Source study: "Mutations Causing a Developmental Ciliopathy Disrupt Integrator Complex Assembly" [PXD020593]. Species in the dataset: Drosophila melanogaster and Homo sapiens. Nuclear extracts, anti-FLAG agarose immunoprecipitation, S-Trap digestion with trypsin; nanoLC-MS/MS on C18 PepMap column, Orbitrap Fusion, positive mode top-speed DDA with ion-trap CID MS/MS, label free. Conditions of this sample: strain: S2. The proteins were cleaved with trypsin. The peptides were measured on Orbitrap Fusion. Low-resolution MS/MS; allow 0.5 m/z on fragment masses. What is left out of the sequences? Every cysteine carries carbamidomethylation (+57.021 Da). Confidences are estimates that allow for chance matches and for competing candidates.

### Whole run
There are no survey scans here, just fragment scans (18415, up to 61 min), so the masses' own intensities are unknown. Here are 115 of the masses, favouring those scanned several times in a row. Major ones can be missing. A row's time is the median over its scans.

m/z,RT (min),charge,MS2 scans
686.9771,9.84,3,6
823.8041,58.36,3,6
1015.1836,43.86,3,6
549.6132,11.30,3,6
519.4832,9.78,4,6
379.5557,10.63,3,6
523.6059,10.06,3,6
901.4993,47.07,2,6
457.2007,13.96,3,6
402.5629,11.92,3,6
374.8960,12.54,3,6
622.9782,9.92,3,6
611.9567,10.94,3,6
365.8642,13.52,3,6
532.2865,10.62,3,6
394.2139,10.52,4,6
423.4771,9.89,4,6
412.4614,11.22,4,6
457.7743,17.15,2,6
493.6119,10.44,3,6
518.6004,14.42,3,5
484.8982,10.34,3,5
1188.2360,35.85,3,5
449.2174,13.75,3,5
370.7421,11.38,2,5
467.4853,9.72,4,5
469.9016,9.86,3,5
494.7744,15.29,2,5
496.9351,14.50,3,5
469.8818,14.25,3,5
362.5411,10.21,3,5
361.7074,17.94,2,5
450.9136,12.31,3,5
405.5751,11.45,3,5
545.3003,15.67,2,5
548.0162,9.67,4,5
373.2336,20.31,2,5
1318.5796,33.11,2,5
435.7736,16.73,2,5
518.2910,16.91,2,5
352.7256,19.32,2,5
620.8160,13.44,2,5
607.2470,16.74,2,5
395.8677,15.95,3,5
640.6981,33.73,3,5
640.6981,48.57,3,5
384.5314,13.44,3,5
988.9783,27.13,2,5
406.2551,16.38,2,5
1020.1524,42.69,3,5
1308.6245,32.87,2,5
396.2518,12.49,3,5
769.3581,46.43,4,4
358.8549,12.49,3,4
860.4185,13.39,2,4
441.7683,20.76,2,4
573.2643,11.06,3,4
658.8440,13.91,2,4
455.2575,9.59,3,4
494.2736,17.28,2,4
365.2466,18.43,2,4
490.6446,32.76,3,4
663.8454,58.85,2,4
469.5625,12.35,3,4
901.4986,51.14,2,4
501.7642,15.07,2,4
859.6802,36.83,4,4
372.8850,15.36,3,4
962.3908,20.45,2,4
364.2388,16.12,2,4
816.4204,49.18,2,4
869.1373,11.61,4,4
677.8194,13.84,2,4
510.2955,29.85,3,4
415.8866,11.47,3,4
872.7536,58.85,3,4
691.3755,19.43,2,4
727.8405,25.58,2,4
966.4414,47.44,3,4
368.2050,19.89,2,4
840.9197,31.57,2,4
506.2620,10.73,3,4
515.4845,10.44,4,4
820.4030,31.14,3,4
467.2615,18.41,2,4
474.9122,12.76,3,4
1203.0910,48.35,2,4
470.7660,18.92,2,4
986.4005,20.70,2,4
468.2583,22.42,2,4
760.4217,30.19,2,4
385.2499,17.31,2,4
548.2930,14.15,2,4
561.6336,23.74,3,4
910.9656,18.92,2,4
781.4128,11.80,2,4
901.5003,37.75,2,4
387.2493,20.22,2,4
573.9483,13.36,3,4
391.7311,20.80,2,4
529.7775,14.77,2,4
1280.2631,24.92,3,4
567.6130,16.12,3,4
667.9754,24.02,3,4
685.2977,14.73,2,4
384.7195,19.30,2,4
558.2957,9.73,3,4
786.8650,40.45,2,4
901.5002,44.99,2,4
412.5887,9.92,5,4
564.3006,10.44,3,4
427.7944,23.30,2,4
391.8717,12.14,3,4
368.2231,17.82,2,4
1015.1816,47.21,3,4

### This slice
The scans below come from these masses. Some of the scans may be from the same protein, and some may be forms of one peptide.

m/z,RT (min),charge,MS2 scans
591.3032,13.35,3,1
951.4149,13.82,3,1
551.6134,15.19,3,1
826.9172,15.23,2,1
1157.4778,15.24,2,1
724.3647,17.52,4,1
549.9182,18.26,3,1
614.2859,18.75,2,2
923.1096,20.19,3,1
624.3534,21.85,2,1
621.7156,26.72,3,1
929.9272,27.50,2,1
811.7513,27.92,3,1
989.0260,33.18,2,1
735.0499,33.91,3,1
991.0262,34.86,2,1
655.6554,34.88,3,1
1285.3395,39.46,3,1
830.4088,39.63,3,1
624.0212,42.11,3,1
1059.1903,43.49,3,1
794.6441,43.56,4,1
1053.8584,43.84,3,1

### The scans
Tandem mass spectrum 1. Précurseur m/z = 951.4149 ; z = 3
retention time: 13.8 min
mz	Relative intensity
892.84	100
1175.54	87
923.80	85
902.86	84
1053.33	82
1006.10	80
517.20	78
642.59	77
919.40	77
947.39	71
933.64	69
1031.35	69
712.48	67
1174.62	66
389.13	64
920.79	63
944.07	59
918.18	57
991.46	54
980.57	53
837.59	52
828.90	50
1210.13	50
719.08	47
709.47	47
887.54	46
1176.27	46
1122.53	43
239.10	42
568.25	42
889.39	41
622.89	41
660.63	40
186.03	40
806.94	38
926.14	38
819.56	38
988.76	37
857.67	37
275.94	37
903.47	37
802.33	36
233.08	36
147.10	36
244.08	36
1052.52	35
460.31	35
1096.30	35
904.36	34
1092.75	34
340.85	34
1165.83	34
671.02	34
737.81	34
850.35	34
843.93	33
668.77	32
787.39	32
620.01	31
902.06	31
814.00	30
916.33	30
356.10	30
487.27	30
Ion assignments:
m/z 147.10: y1 or a2
m/z 389.13: y4
m/z 460.31: y5
m/z 487.27: b6-H2O
m/z 517.20: y6
m/z 620.01: b7
m/z 709.47: y15++
m/z 903.47: y9
m/z 923.80: y19++
m/z 988.76: y20++
m/z 1031.35: y11
m/z 1052.52: y22++
m/z 1174.62: y24++
m/z 1210.13: y25++
What it could be:
#1 SSSATADEGAENAEDAAEDAGEKEGAGGKK, 90%
Source protein: Regulatory protein zeste (Dmel\CG3548, Q9W140)

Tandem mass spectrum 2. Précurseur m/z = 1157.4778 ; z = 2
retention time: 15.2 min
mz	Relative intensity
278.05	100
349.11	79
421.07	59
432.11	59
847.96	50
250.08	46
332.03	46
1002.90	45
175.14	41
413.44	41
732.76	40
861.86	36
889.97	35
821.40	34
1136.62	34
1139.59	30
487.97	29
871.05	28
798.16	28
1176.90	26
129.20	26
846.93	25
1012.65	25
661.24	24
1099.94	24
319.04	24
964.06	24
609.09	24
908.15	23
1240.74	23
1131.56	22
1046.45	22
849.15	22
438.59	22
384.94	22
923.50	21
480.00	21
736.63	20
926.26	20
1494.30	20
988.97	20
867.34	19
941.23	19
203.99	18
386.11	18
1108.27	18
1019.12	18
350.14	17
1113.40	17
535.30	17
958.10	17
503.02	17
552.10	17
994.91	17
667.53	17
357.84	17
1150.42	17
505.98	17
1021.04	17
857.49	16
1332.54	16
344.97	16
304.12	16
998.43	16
Ion assignments:
m/z 175.14: y1
m/z 250.08: a2
m/z 278.05: b2
m/z 304.12: y2
m/z 332.03: b3-NH3
m/z 349.11: b3
m/z 350.14: b3 13C
m/z 432.11: y4
m/z 503.02: y5
m/z 535.30: b5
m/z 661.24: y7
m/z 821.40: y8
m/z 846.93: y16++
m/z 1019.12: y20++
m/z 1150.42: y11
What it could be:
#1 NYAADSPTSQEEAECSAAGAER, 99%
Source protein: Moesin/ezrin/radixin homolog 1 (Cdep, A8JQT5)

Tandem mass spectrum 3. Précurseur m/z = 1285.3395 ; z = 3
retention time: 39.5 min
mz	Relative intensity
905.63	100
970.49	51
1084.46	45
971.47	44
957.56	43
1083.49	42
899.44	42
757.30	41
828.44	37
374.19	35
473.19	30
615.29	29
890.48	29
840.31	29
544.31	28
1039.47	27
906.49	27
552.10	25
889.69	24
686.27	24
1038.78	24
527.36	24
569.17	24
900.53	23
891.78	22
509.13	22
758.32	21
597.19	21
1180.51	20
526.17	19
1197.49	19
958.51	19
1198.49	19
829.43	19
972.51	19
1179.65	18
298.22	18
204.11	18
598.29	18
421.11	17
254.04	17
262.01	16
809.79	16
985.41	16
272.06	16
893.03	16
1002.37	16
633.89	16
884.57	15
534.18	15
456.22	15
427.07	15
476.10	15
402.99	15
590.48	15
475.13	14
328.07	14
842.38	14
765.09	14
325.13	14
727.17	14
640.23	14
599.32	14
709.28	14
Ion assignments:
m/z 204.11: y2
m/z 374.19: y4
m/z 421.11: b4-H2O
m/z 456.22: y5-NH3
m/z 473.19: y5
m/z 544.31: y6
m/z 552.10: b5-H2O
m/z 615.29: y7
m/z 686.27: y8
m/z 757.30: y9
m/z 758.32: y9 13C
m/z 828.44: y10
m/z 829.43: y10 13C
m/z 899.44: y11
m/z 900.53: y11 13C
m/z 905.63: y21++
m/z 957.56: b17++
m/z 970.49: y12
m/z 1002.37: b9
m/z 1083.49: y13
m/z 1179.65: y14-NH3
What it could be:
#1 SYTSMPVVHPININVNFMPSSPSASLLAAAAAAAVAVGK, 90%
Source protein: Transcription factor cwo (cwo, Q9VGZ5)

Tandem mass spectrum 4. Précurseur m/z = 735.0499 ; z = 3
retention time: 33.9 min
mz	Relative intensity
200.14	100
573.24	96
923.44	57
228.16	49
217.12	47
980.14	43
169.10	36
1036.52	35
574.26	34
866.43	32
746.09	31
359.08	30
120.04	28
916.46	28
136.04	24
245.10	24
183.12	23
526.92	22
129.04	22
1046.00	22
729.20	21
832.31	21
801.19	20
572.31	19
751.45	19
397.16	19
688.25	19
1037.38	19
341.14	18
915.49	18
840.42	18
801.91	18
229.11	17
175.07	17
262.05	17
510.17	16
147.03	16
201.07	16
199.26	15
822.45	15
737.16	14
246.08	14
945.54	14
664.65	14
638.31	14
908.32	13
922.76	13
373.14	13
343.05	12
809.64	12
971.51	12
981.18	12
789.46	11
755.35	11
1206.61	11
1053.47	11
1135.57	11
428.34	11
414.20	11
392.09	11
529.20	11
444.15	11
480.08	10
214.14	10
Ion assignments:
m/z 120.04: imm F
m/z 136.04: imm Y
m/z 175.07: y1
m/z 217.12: a2
m/z 245.10: b2
m/z 262.05: y2
m/z 341.14: b3-H2O
m/z 359.08: b3
m/z 444.15: a4
m/z 526.92: y9++
m/z 573.24: y5
m/z 574.26: y5 13C
m/z 664.65: y11++
m/z 688.25: y6
m/z 729.20: p-H2O+++
m/z 746.09: y12++
m/z 866.43: y14++
m/z 915.49: y8
m/z 923.44: y15++
m/z 980.14: y16++
m/z 1036.52: y17-H2O++
What it could be:
#1 IMNLLQYFQHNLDPTISR, 99%
Source protein: Protein argonaute-2 (AGO2, Q9VUQ5)

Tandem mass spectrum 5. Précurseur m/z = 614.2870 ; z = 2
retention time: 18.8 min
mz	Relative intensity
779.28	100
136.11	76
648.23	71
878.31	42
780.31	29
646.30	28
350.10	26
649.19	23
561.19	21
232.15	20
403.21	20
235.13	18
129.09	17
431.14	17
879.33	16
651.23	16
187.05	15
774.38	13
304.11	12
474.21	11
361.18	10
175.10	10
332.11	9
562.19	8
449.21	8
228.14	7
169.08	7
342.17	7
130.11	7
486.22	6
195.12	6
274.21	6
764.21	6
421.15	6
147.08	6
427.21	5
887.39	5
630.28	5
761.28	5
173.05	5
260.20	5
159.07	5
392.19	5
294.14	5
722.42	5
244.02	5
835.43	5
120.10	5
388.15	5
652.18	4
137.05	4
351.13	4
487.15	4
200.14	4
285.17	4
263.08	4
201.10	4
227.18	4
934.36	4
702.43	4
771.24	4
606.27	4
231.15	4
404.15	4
Ion assignments:
m/z 136.11: imm Y
m/z 159.07: a2
m/z 169.08: b2-H2O
m/z 175.10: y1
m/z 187.05: b2
m/z 232.15: y2
m/z 332.11: b3-H2O
m/z 350.10: b3
m/z 351.13: b3 13C
m/z 361.18: y3
m/z 421.15: a4
m/z 431.14: b4-H2O
m/z 449.21: b4
m/z 474.21: y4
m/z 561.19: y5
m/z 630.28: y6-H2O
m/z 648.23: y6
m/z 761.28: y7-H2O
m/z 779.28: y7
m/z 780.31: y7 13C
m/z 878.31: y8
m/z 879.33: y8 13C
What it could be:
#1 EGYVMSSIEGR, 99%
Source protein: Mitotic checkpoint protein BUB3 (Bub3, Q9XYF7)

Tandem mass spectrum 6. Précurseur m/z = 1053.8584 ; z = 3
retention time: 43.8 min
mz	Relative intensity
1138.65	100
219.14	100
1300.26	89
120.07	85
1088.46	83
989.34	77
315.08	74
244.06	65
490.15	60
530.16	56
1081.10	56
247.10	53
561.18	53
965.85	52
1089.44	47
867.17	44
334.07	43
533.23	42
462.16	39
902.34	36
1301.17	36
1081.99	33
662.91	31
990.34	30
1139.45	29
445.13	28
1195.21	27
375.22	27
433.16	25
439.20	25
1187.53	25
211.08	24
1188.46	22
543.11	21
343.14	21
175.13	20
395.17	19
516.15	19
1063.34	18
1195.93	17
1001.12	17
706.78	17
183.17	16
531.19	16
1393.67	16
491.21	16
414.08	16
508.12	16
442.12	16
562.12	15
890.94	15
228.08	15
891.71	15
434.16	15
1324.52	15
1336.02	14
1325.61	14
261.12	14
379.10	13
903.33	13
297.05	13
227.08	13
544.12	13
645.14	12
Ion assignments:
m/z 120.07: imm F
m/z 175.13: y1
m/z 219.14: a2
m/z 247.10: b2
m/z 375.22: b3
m/z 462.16: a4
m/z 490.15: b4
m/z 491.21: b4 13C
m/z 530.16: y4
m/z 531.19: y4 13C
m/z 533.23: a5
m/z 543.11: b5-H2O
m/z 561.18: b5
m/z 562.12: b5 13C
m/z 645.14: y5
m/z 662.91: y12++
m/z 867.17: y23+++
m/z 890.94: y24+++
m/z 902.34: y8
m/z 903.33: y8 13C
m/z 965.85: y17++
m/z 989.34: y9
m/z 990.34: y9 13C
m/z 1001.12: y18++
m/z 1081.10: y19++
m/z 1088.46: y10
m/z 1089.44: y10 13C
m/z 1138.65: y20++
m/z 1187.53: y11
m/z 1188.46: y11 13C
m/z 1195.21: y21++
m/z 1300.26: y23++
m/z 1324.52: y12
m/z 1325.61: y12 13C
m/z 1336.02: y24++
m/z 1393.67: y25++
What it could be:
#1 FVQDAPLLDCAFMDIVHVVSGSLDNQLR, 99%
Source protein: Mitotic checkpoint protein BUB3 (Bub3, Q9XYF7)

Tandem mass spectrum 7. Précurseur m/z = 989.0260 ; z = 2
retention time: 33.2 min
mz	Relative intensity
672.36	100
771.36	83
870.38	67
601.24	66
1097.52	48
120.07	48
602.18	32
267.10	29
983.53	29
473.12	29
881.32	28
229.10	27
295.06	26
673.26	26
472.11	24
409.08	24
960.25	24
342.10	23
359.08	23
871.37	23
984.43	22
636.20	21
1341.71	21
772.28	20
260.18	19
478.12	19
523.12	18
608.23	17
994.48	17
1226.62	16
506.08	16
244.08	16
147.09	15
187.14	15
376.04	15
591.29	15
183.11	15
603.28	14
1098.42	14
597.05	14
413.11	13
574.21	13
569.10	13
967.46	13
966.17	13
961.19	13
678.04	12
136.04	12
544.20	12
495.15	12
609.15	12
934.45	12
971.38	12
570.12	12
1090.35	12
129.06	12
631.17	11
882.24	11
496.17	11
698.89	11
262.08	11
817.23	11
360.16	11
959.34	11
Ion assignments:
m/z 129.06: y1-H2O
m/z 147.09: y1
m/z 260.18: y2
m/z 267.10: a2
m/z 295.06: b2
m/z 342.10: y3-NH3
m/z 359.08: y3
m/z 409.08: b3
m/z 473.12: y4
m/z 495.15: a4
m/z 506.08: b4-NH3
m/z 523.12: b4
m/z 544.20: y5
m/z 601.24: y6
m/z 602.18: y6 13C
m/z 608.23: a5
m/z 636.20: b5
m/z 672.36: y7
m/z 673.26: y7 13C
m/z 771.36: y8
m/z 772.28: y8 13C
m/z 870.38: y9
m/z 871.37: y9 13C
m/z 983.53: y10
m/z 984.43: y10 13C
m/z 1090.35: b9-NH3
m/z 1097.52: y11
m/z 1098.42: y11 13C
m/z 1226.62: y12
m/z 1341.71: y13
What it could be:
#1 FFNNLDENLVVAGANVLK, 99%
Source protein: Cleavage and polyadenylation specificity factor subunit 1 (Cpsf160, Q9V726)

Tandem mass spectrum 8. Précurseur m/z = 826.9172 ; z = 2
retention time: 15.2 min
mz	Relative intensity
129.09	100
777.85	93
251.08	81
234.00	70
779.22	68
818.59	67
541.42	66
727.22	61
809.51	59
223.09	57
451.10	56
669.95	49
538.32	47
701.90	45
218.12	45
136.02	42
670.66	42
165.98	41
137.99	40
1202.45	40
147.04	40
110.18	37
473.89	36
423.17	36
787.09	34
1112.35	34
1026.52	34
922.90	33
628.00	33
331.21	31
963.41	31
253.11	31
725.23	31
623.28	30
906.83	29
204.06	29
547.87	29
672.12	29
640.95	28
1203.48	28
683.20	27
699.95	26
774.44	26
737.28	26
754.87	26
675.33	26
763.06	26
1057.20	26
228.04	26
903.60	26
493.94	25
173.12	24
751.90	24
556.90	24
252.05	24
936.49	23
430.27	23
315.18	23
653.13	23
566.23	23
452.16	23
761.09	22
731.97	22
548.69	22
Ion assignments:
m/z 110.18: imm H
m/z 129.09: y1-H2O
m/z 147.04: y1
m/z 173.12: a2
m/z 218.12: y2
m/z 331.21: y3
m/z 451.10: b4
m/z 452.16: b4 13C
m/z 541.42: y5
m/z 556.90: b11++
m/z 566.23: b5
m/z 623.28: b6
m/z 670.66: y13++
m/z 737.28: b7
m/z 1112.35: b11
m/z 1202.45: y12
m/z 1203.48: y12 13C
What it could be:
#1 AELHN(+0.98)GNSNSSPLLAK, 95%
Source protein: Transcription factor cwo (cwo, Q9VGZ5)

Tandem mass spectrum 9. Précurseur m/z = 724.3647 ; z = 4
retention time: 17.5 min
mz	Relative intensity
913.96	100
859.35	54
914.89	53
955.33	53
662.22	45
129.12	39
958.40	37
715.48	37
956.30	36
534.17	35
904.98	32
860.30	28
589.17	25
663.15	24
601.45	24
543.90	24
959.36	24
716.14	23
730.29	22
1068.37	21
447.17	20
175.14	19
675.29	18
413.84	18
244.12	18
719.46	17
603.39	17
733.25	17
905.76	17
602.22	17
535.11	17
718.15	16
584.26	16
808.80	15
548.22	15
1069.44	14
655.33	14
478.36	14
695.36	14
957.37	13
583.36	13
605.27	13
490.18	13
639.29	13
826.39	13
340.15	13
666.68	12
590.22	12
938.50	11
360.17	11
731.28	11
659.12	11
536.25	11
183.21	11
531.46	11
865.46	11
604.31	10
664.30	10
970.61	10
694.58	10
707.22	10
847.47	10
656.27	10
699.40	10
Ion assignments:
m/z 175.14: y1
m/z 360.17: y3
m/z 413.84: b9++
m/z 447.17: y4
m/z 478.36: b10++
m/z 534.17: y5
m/z 535.11: y5 13C
m/z 583.36: b12++
m/z 584.26: b6
m/z 605.27: y6
m/z 655.33: b7
m/z 662.22: y7
m/z 663.15: y7 13C
m/z 733.25: y8
m/z 808.80: y16++
m/z 826.39: b9
m/z 865.46: y17++
m/z 904.98: y18-H2O++
m/z 913.96: y18++
m/z 955.33: b10
m/z 956.30: b10 13C
m/z 970.61: y19++
What it could be:
#1 KLAEAAANGEIPLEVHTESSNAGASSANR, 99%
Source protein: Transcription factor cwo (cwo, Q9VGZ5)

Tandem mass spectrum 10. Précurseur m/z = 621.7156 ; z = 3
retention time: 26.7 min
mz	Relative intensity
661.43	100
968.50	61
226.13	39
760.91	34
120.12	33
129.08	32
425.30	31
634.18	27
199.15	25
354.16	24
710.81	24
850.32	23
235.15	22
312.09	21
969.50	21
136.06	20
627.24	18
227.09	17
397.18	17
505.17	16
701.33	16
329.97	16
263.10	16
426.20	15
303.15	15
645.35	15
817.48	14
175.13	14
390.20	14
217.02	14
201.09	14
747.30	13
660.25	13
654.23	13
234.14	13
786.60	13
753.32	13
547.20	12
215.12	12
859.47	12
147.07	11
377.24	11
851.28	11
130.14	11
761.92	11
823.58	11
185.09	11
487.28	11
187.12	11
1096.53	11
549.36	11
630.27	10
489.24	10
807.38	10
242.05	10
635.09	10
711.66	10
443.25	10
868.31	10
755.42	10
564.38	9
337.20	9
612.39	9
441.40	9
Ion assignments:
m/z 129.08: y1-H2O
m/z 147.07: y1
m/z 199.15: b2-H2O
m/z 201.09: y2-NH3
m/z 217.02: b2
m/z 312.09: b3-H2O
m/z 329.97: b3
m/z 425.30: b4-H2O
m/z 443.25: b4
m/z 487.28: y5
m/z 645.35: y7
m/z 661.43: y13++
m/z 710.81: y14++
m/z 823.58: b16++
m/z 968.50: y10
m/z 969.50: y10 13C
m/z 1096.53: y11
What it could be:
#1 ESLLVPQKPIISAVGLAK, 99%
Source protein: Gamma-tubulin complex component 2 homolog (Grip84, Q9XYP7)

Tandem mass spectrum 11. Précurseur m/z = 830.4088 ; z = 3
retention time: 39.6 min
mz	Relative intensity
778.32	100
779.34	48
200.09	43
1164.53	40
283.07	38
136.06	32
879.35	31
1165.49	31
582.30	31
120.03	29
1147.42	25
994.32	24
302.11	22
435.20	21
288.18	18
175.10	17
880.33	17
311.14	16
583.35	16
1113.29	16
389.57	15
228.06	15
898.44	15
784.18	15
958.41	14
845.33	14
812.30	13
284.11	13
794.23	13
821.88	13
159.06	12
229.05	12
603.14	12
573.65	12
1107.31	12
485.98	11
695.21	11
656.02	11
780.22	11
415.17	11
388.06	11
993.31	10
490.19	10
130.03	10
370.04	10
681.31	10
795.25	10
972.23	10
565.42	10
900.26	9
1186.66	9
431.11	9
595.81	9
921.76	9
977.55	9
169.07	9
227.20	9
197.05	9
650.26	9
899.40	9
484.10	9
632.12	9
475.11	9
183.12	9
Ion assignments:
m/z 120.03: imm F
m/z 136.06: imm Y
m/z 159.06: imm W
m/z 175.10: y1
m/z 283.07: a2
m/z 288.18: y2
m/z 311.14: b2
m/z 435.20: y3
m/z 582.30: y4
m/z 681.31: y5
m/z 695.21: b6-H2O
m/z 778.32: y6
m/z 779.34: y6 13C
m/z 794.23: b7-H2O
m/z 812.30: b7
m/z 879.35: y7
m/z 880.33: y7 13C
m/z 1164.53: y10
m/z 1165.49: y10 13C
What it could be:
#1 FYTEDGVWDLVGNNTPVFFIR, 99%
Source protein: Catalase (Cat, P17336)

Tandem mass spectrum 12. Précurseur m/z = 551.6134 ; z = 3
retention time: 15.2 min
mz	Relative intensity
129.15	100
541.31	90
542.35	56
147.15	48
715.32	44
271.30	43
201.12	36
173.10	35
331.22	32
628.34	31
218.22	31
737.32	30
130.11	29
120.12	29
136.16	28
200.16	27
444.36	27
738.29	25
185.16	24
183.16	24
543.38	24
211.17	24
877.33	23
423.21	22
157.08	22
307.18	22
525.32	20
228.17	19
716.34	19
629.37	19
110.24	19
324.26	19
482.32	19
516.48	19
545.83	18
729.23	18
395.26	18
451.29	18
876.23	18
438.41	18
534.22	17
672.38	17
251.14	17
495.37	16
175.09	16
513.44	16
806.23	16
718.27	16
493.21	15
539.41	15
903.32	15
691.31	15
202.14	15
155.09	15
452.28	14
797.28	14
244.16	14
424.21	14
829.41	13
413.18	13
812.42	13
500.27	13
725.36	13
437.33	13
The same neutral mass as scan 8, in a different charge state and at about the same time. Shared peaks include that scan's b4, b7, y1, y2, y3 and y5.
Ion assignments:
m/z 129.15: y1-H2O
m/z 147.15: y1
m/z 173.10: a2
m/z 200.16: y2-H2O
m/z 201.12: b2
m/z 218.22: y2
m/z 271.30: y5++
m/z 331.22: y3
m/z 423.21: a4
m/z 444.36: y4
m/z 451.29: b4
m/z 513.44: b10++
m/z 541.31: y5
m/z 545.83: p-H2O+++
m/z 628.34: y6
m/z 715.32: y7
m/z 716.34: y7 13C
m/z 737.32: b7
m/z 829.41: y8
What it could be:
#1 AELHN(+0.98)GNSNSSPLLAK, 70%
#2 AELHNGN(+0.98)SNSSPLLAK, 25%
Positional isomers that this scan does not fully resolve.
Source protein: Transcription factor cwo (cwo, Q9VGZ5)

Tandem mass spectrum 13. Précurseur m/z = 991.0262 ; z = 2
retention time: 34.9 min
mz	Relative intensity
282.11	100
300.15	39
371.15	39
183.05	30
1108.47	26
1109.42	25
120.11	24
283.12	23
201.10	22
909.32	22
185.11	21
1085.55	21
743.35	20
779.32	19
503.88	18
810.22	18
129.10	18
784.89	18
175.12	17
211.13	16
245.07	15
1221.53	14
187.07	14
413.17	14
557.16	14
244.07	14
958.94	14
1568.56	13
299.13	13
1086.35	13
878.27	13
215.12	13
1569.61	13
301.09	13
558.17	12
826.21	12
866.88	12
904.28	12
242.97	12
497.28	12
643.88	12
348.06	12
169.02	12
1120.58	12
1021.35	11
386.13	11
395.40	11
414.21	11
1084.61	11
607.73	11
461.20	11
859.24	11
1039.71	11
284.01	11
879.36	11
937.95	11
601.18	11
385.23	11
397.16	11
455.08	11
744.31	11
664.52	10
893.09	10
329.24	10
Ion assignments:
m/z 175.12: y1
m/z 183.05: b2-H2O
m/z 201.10: b2
m/z 282.11: b3-H2O
m/z 300.15: b3
m/z 371.15: y3
m/z 385.23: a4
m/z 413.17: b4
m/z 557.16: y4
m/z 743.35: y6
m/z 744.31: y6 13C
m/z 784.89: y13++
m/z 1021.35: y8
m/z 1108.47: y9
m/z 1221.53: y10
m/z 1568.56: y13
m/z 1569.61: y13 13C
What it could be:
#1 ISVLPSYLSYDSVWPVR, 99%
Source protein: Cleavage and polyadenylation specificity factor subunit 1 (Cpsf160, Q9V726)

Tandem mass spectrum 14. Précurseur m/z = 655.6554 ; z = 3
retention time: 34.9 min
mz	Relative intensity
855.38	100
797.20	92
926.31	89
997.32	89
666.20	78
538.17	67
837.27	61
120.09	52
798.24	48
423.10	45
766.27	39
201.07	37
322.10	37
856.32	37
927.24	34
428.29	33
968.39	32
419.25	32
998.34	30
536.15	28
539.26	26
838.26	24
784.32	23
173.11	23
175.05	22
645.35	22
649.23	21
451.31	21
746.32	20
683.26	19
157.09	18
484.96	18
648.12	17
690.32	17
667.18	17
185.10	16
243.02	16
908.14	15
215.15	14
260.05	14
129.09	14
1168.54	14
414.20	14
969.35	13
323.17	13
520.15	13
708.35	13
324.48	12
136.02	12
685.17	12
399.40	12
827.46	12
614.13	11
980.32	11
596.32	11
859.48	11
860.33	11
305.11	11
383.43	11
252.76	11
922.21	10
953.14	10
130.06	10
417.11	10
Ion assignments:
m/z 120.09: imm F
m/z 157.09: y1-H2O
m/z 175.05: y1
m/z 305.11: y2-NH3
m/z 322.10: y2
m/z 419.25: b8-H2O++
m/z 423.10: b4
m/z 428.29: b8++
m/z 484.96: b9++
m/z 520.15: b10++ or y4-H2O
m/z 536.15: b5
m/z 538.17: y4
m/z 539.26: y4 13C
m/z 649.23: y5-NH3
m/z 666.20: y5
m/z 667.18: y5 13C
m/z 683.26: b6
m/z 766.27: b7-H2O
m/z 784.32: b7
m/z 797.20: y6
m/z 798.24: y6 13C
m/z 855.38: b8
m/z 856.32: b8 13C
m/z 926.31: y7
m/z 927.24: y7 13C
m/z 968.39: b9
m/z 969.35: b9 13C
m/z 980.32: y8-NH3
m/z 997.32: y8
m/z 998.34: y8 13C
m/z 1168.54: b11
What it could be:
#1 AVHDIFTAIAEMQSEFR, 99%
Source protein: EG:BACR25B3.9 protein (Klp3A, Q9XZ29)

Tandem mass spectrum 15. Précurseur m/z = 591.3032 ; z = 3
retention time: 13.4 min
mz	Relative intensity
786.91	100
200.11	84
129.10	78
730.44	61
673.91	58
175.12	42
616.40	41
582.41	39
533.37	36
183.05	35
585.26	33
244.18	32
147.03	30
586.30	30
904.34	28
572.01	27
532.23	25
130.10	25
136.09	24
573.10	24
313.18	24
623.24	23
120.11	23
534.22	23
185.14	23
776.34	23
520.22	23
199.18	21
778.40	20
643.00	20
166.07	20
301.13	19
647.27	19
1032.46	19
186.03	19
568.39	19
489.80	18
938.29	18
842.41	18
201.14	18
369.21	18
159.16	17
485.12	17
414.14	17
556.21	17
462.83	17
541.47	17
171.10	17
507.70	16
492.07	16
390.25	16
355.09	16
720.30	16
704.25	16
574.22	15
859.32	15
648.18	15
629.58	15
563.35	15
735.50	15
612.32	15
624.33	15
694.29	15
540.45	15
Ion assignments:
m/z 175.12: y1
m/z 183.05: b2-NH3
m/z 200.11: b2
m/z 313.18: b3
m/z 390.25: y3
m/z 489.80: b9-H2O++
m/z 532.23: y5
m/z 563.35: b10++
m/z 585.26: p-H2O+++
m/z 612.32: b6
m/z 616.40: y11++
m/z 647.27: y6 or b12-H2O++
m/z 673.91: y12++
m/z 730.44: y13++
m/z 735.50: b14++
m/z 776.34: y7
m/z 786.91: y14++
m/z 1032.46: y9
What it could be:
#1 AQLLDAQQQEDAASKR, 99%
Source protein: EG:BACR25B3.9 protein (Klp3A, Q9XZ29)

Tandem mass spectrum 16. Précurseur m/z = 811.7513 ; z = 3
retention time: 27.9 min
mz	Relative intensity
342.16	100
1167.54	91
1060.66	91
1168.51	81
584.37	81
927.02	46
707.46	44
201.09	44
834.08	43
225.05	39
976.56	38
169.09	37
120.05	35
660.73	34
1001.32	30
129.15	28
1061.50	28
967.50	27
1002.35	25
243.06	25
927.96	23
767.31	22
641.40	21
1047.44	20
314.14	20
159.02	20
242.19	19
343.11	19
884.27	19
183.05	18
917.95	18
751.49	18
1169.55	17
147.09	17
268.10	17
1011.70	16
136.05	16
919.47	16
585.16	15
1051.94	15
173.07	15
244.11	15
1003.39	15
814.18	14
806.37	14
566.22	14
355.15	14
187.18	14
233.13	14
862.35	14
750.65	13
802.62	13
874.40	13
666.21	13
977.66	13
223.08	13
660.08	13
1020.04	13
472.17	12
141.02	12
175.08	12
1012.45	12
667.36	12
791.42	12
Ion assignments:
m/z 120.05: imm F
m/z 173.07: a2
m/z 175.08: y1
m/z 183.05: b2-H2O
m/z 201.09: b2
m/z 314.14: b3
m/z 666.21: y6
m/z 707.46: y20+++
m/z 751.49: y14-H2O++
m/z 767.31: y7 or b8
m/z 834.08: y15++ or b16++
m/z 917.95: y17-H2O++
m/z 927.02: y17++
m/z 967.50: y9
m/z 976.56: y18++
m/z 1060.66: y20++
What it could be:
#1 EAIPAVSVFQGHTETVTSSVFAR, 99%
Source protein: WD repeat-containing protein 37 (Wdr37, Q9VE73)

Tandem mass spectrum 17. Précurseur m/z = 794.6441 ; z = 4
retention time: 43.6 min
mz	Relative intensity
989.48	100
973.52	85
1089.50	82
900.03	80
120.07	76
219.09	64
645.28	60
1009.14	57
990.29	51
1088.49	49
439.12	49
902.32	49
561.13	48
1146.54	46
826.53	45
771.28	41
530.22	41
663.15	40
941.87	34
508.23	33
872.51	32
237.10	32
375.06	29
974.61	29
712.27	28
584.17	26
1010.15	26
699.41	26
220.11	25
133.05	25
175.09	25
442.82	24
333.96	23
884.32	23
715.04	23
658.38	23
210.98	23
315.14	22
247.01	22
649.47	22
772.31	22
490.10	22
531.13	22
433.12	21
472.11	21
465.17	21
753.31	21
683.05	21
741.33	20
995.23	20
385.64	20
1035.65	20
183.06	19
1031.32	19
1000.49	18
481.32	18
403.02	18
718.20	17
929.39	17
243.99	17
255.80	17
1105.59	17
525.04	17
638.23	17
Compared with scan 6, the neutral mass is about 15.99 Da heavier. Shared peaks include scan 6's b4, b5, y1, y4, y5, y8, y9 and y10. Shifted by that mass, divided by the ion's charge: that scan's y17++ to 973.52, y18++ to 1009.14, y19++ to 1089.50, y20++ to 1146.54, y23+++ to 872.51.
Ion assignments:
m/z 120.07: imm F
m/z 175.09: y1
m/z 219.09: a2
m/z 247.01: b2
m/z 375.06: b3
m/z 472.11: b4-H2O
m/z 490.10: b4
m/z 530.22: y4
m/z 561.13: b5
m/z 645.28: y5
m/z 649.47: y17+++
m/z 712.27: y13++
m/z 741.33: y6-NH3
m/z 753.31: b7-H2O
m/z 771.28: b7
m/z 772.31: b7 13C
m/z 826.53: y15++
m/z 872.51: y23+++
m/z 884.32: b8 or y8-H2O
m/z 900.03: y16++
m/z 902.32: y8
m/z 973.52: y17++
m/z 989.48: y9
m/z 990.29: y9 13C
m/z 1009.14: y18++
m/z 1088.49: y10
m/z 1089.50: y19++
m/z 1146.54: y20++
What it could be:
#1 FVQDAPLLDCAFM(+15.99)DIVHVVSGSLDNQLR, 99%
Source protein: Mitotic checkpoint protein BUB3 (Bub3, Q9XYF7)

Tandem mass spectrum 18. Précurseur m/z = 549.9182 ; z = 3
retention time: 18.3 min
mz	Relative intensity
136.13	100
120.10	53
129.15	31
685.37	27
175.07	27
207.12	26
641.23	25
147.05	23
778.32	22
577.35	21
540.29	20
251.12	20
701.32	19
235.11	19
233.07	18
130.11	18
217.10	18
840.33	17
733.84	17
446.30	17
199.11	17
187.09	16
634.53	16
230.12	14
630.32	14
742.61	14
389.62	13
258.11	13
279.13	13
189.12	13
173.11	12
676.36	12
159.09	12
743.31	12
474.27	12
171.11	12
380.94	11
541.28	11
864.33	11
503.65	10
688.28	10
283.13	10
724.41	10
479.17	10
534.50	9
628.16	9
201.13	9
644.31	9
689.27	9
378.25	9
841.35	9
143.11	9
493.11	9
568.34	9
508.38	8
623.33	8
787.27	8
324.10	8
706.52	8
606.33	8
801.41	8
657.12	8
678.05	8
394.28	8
Ion assignments:
m/z 120.10: imm F
m/z 136.13: imm Y
m/z 175.07: y1
m/z 251.12: a2
m/z 279.13: b2
m/z 389.62: y6++
m/z 446.30: y7++
m/z 540.29: y4
m/z 577.35: y9++
m/z 623.33: b10++ or y5-H2O
m/z 641.23: y5
m/z 685.37: y11++
m/z 778.32: y6
What it could be:
#1 YDTDFDIHTHLDR, 99%
Source protein: Gamma-tubulin complex component 2 homolog (Grip84, Q9XYP7)

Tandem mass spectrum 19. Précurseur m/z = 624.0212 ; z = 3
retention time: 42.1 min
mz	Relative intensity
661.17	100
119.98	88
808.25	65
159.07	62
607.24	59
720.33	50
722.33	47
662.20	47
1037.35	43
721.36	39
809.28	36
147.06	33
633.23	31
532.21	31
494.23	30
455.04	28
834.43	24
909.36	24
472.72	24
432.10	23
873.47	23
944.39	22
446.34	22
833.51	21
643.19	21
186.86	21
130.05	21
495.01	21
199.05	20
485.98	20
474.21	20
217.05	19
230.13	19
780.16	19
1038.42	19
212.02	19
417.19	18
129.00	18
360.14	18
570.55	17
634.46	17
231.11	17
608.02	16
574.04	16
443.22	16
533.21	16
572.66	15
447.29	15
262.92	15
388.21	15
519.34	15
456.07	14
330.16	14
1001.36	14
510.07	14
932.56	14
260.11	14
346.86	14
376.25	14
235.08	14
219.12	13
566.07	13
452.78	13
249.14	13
Ion assignments:
m/z 119.98: imm F
m/z 129.00: a1 or y1-H2O
m/z 147.06: y1
m/z 260.11: y2
m/z 417.19: y7++
m/z 455.04: b7++
m/z 494.23: y4
m/z 519.34: b8++
m/z 532.21: b4
m/z 607.24: y5
m/z 633.23: a5
m/z 643.19: b5-H2O
m/z 661.17: b5
m/z 662.20: b5 13C
m/z 720.33: y6
m/z 808.25: b6
m/z 809.28: b6 13C
m/z 833.51: y7
m/z 909.36: b7
m/z 1037.35: b8
m/z 1038.42: b8 13C
What it could be:
#1 RFDLEFTQLLISFLK, 99%
Source protein: Gamma-tubulin complex component 2 homolog (Grip84, Q9XYP7)

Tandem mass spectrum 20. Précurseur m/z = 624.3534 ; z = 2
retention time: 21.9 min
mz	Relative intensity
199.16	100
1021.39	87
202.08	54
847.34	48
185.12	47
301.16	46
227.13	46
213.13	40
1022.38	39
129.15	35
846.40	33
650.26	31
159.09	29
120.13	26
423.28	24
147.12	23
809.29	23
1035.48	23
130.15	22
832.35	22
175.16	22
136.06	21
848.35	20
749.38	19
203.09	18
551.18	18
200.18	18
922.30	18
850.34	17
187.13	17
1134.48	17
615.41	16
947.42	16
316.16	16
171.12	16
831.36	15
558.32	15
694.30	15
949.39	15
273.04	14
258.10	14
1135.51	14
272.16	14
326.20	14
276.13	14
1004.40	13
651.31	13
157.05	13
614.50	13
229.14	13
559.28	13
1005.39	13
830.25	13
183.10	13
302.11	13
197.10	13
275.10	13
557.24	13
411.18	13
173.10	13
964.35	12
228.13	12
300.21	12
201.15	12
Ion assignments:
m/z 120.13: imm F
m/z 129.15: y1-H2O
m/z 147.12: y1
m/z 199.16: a2
m/z 227.13: b2
m/z 258.10: y2-H2O
m/z 276.13: y2
m/z 423.28: y3
m/z 551.18: y4
m/z 615.41: p-H2O++
m/z 650.26: y5
m/z 651.31: y5 13C
m/z 749.38: y6
m/z 850.34: y7
m/z 947.42: y8-NH3
m/z 964.35: y8
m/z 1021.39: y9
m/z 1022.38: y9 13C
m/z 1134.48: y10
m/z 1135.51: y10 13C
What it could be:
#1 ILGNTVVQFEK, 99%
Source protein: Vesicle-fusing ATPase 2 (Nsf2, P54351) (or a close relative)

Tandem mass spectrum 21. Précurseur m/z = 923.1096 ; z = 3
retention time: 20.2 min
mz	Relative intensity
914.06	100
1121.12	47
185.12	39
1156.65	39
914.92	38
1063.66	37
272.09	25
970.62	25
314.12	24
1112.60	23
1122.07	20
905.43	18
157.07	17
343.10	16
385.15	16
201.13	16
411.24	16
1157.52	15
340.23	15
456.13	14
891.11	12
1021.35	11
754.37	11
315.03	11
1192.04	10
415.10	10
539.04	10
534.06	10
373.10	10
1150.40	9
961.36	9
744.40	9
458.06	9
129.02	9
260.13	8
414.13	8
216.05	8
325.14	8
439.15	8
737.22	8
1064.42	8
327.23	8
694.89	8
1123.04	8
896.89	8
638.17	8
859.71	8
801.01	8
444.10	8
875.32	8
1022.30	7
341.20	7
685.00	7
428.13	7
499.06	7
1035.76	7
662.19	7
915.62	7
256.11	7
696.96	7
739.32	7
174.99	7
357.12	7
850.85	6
Against scan 9, the neutral mass is about 127.12 Da lighter. Shared peaks include scan 9's y1, y7, y18++ and y19++.
Ion assignments:
m/z 157.07: a2 or y1-H2O
m/z 174.99: y1
m/z 185.12: b2
m/z 272.09: y2-NH3
m/z 314.12: b3
m/z 343.10: y3-NH3
m/z 357.12: a4
m/z 385.15: b4
m/z 428.13: a5
m/z 456.13: b5
m/z 662.19: y7
m/z 694.89: y14++
m/z 744.40: y15++
m/z 914.06: y18++
m/z 961.36: b19++ or y19-H2O++
m/z 970.62: y19++
m/z 1021.35: y11
m/z 1022.30: y11 13C
m/z 1063.66: y21++
m/z 1121.12: y22++
m/z 1150.40: y12
m/z 1156.65: y23++
m/z 1192.04: y24++
What it could be:
#1 LAEAAAN(+0.98)GEIPLEVHTESSNAGASSANR, 98%
Source protein: Transcription factor cwo (cwo, Q9VGZ5)

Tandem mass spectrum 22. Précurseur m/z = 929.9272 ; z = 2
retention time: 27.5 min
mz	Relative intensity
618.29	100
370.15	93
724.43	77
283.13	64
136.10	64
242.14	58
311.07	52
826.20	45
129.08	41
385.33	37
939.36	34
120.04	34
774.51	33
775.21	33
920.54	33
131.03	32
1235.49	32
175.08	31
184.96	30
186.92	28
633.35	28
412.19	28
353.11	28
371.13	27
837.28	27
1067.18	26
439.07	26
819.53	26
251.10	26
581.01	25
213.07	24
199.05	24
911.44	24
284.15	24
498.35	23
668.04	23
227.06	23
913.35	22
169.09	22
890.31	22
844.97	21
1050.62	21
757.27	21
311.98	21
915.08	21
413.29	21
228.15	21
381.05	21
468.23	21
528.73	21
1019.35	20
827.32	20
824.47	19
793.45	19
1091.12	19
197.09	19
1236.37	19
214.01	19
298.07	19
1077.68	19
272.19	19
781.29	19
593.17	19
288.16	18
Ion assignments:
m/z 136.10: imm Y
m/z 175.08: y1
m/z 283.13: a2
m/z 311.07: b2
m/z 412.19: b3
m/z 439.07: y3
m/z 618.29: y10++
m/z 724.43: y12++
m/z 826.20: y6
m/z 827.32: y6 13C
m/z 939.36: y7
m/z 1235.49: y10
m/z 1236.37: y10 13C
What it could be:
#1 FYTPDPAQLEEEYTR, 99%
Source protein: Moesin/ezrin/radixin homolog 1 (Cdep, A8JQT5)

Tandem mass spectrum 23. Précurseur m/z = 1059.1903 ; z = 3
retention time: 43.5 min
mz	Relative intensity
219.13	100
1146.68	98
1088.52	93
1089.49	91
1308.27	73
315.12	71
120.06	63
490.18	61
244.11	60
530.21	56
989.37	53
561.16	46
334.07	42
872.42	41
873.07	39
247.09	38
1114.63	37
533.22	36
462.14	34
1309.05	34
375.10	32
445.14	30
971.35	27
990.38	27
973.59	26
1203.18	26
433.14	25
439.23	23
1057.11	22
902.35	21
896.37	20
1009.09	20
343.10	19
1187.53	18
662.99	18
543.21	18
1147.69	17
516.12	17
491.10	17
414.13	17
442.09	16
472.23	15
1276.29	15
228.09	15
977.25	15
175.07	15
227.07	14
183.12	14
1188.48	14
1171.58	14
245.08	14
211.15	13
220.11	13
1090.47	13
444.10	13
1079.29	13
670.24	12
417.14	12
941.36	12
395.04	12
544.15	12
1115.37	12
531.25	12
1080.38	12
Same neutral mass as scan 17, in a different charge state and at about the same time. Recurring here: that scan's y4, y8, y9, y10, y17++, y18++, y20++ and y23+++.
Ion assignments:
m/z 120.06: imm F
m/z 175.07: y1
m/z 219.13: a2
m/z 247.09: b2
m/z 375.10: b3
m/z 462.14: a4
m/z 472.23: b4-H2O
m/z 490.18: b4
m/z 491.10: b4 13C
m/z 530.21: y4
m/z 531.25: y4 13C
m/z 533.22: a5
m/z 543.21: b5-H2O
m/z 561.16: b5
m/z 662.99: y12++
m/z 872.42: y23+++
m/z 896.37: y24+++
m/z 902.35: y8
m/z 973.59: y17++
m/z 977.25: y26+++
m/z 989.37: y9
m/z 990.38: y9 13C
m/z 1009.09: y18++
m/z 1088.52: y10
m/z 1146.68: y20++
m/z 1187.53: y11
m/z 1188.48: y11 13C
m/z 1203.18: y21++
m/z 1308.27: y23++
What it could be:
#1 FVQDAPLLDCAFM(+15.99)DIVHVVSGSLDNQLR, 99%
Source protein: Mitotic checkpoint protein BUB3 (Bub3, Q9XYF7)

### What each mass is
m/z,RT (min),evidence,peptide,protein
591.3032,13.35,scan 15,AQLLDAQQQEDAASKR,Klp3A
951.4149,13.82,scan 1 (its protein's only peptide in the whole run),SSSATADEGAENAEDAAEDAGEKEGAGGKK,Regulatory protein zeste (Q9W140) (rests on one peptide)
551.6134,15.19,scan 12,AELHN(+0.98)GNSNSSPLLAK (site uncertain),cwo
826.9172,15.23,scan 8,AELHN(+0.98)GNSNSSPLLAK,cwo
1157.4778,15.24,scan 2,NYAADSPTSQEEAECSAAGAER,Cdep
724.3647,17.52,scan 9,KLAEAAANGEIPLEVHTESSNAGASSANR,cwo
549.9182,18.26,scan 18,YDTDFDIHTHLDR,Grip84
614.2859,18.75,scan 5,EGYVMSSIEGR,Bub3
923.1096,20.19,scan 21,LAEAAAN(+0.98)GEIPLEVHTESSNAGASSANR,cwo
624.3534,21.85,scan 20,ILGNTVVQFEK,Nsf2 (or a close relative)
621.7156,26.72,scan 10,ESLLVPQKPIISAVGLAK,Grip84
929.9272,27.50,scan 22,FYTPDPAQLEEEYTR,Cdep
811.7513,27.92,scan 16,EAIPAVSVFQGHTETVTSSVFAR,Wdr37
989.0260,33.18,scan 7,FFNNLDENLVVAGANVLK,Cpsf160
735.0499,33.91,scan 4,IMNLLQYFQHNLDPTISR,AGO2
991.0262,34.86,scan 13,ISVLPSYLSYDSVWPVR,Cpsf160
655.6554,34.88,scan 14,AVHDIFTAIAEMQSEFR,Klp3A
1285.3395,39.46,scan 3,SYTSMPVVHPININVNFMPSSPSASLLAAAAAAAVAVGK,cwo
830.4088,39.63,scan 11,FYTEDGVWDLVGNNTPVFFIR,Cat
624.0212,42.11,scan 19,RFDLEFTQLLISFLK,Grip84
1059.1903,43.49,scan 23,FVQDAPLLDCAFM(+15.99)DIVHVVSGSLDNQLR,Bub3
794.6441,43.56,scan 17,FVQDAPLLDCAFM(+15.99)DIVHVVSGSLDNQLR,Bub3
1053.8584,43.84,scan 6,FVQDAPLLDCAFMDIVHVVSGSLDNQLR,Bub3

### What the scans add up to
- Scans 2 and 22: 2 peptides of Moesin/ezrin/radixin homolog 1 (Cdep, A8JQT5). These scans cover residues 150-164 and 485-506 of its 4273 residues.
- Scans 3, 8, 9, 12 and 21: 4 peptides of Transcription factor cwo (cwo, Q9VGZ5). These scans cover residues 489-517, 535-550 and 614-652 of its 698 residues.
- Scans 5, 6, 17 and 23: 2 peptides of Mitotic checkpoint protein BUB3 (Bub3, Q9XYF7). These scans cover residues 52-79 and 192-202 of its 326 residues.
- Scans 7 and 13: 2 peptides of Cleavage and polyadenylation specificity factor subunit 1 (Cpsf160, Q9V726). These scans cover residues 22-39 and 1011-1027 of its 1455 residues.
- Scans 10, 18 and 19: 3 peptides of Gamma-tubulin complex component 2 homolog (Grip84, Q9XYP7). These scans cover residues 214-244 and 797-811 of its 852 residues.
- Scans 14 and 15: 2 peptides of EG:BACR25B3.9 protein (Klp3A, Q9XZ29). These scans cover residues 116-132 and 900-915 of its 1212 residues.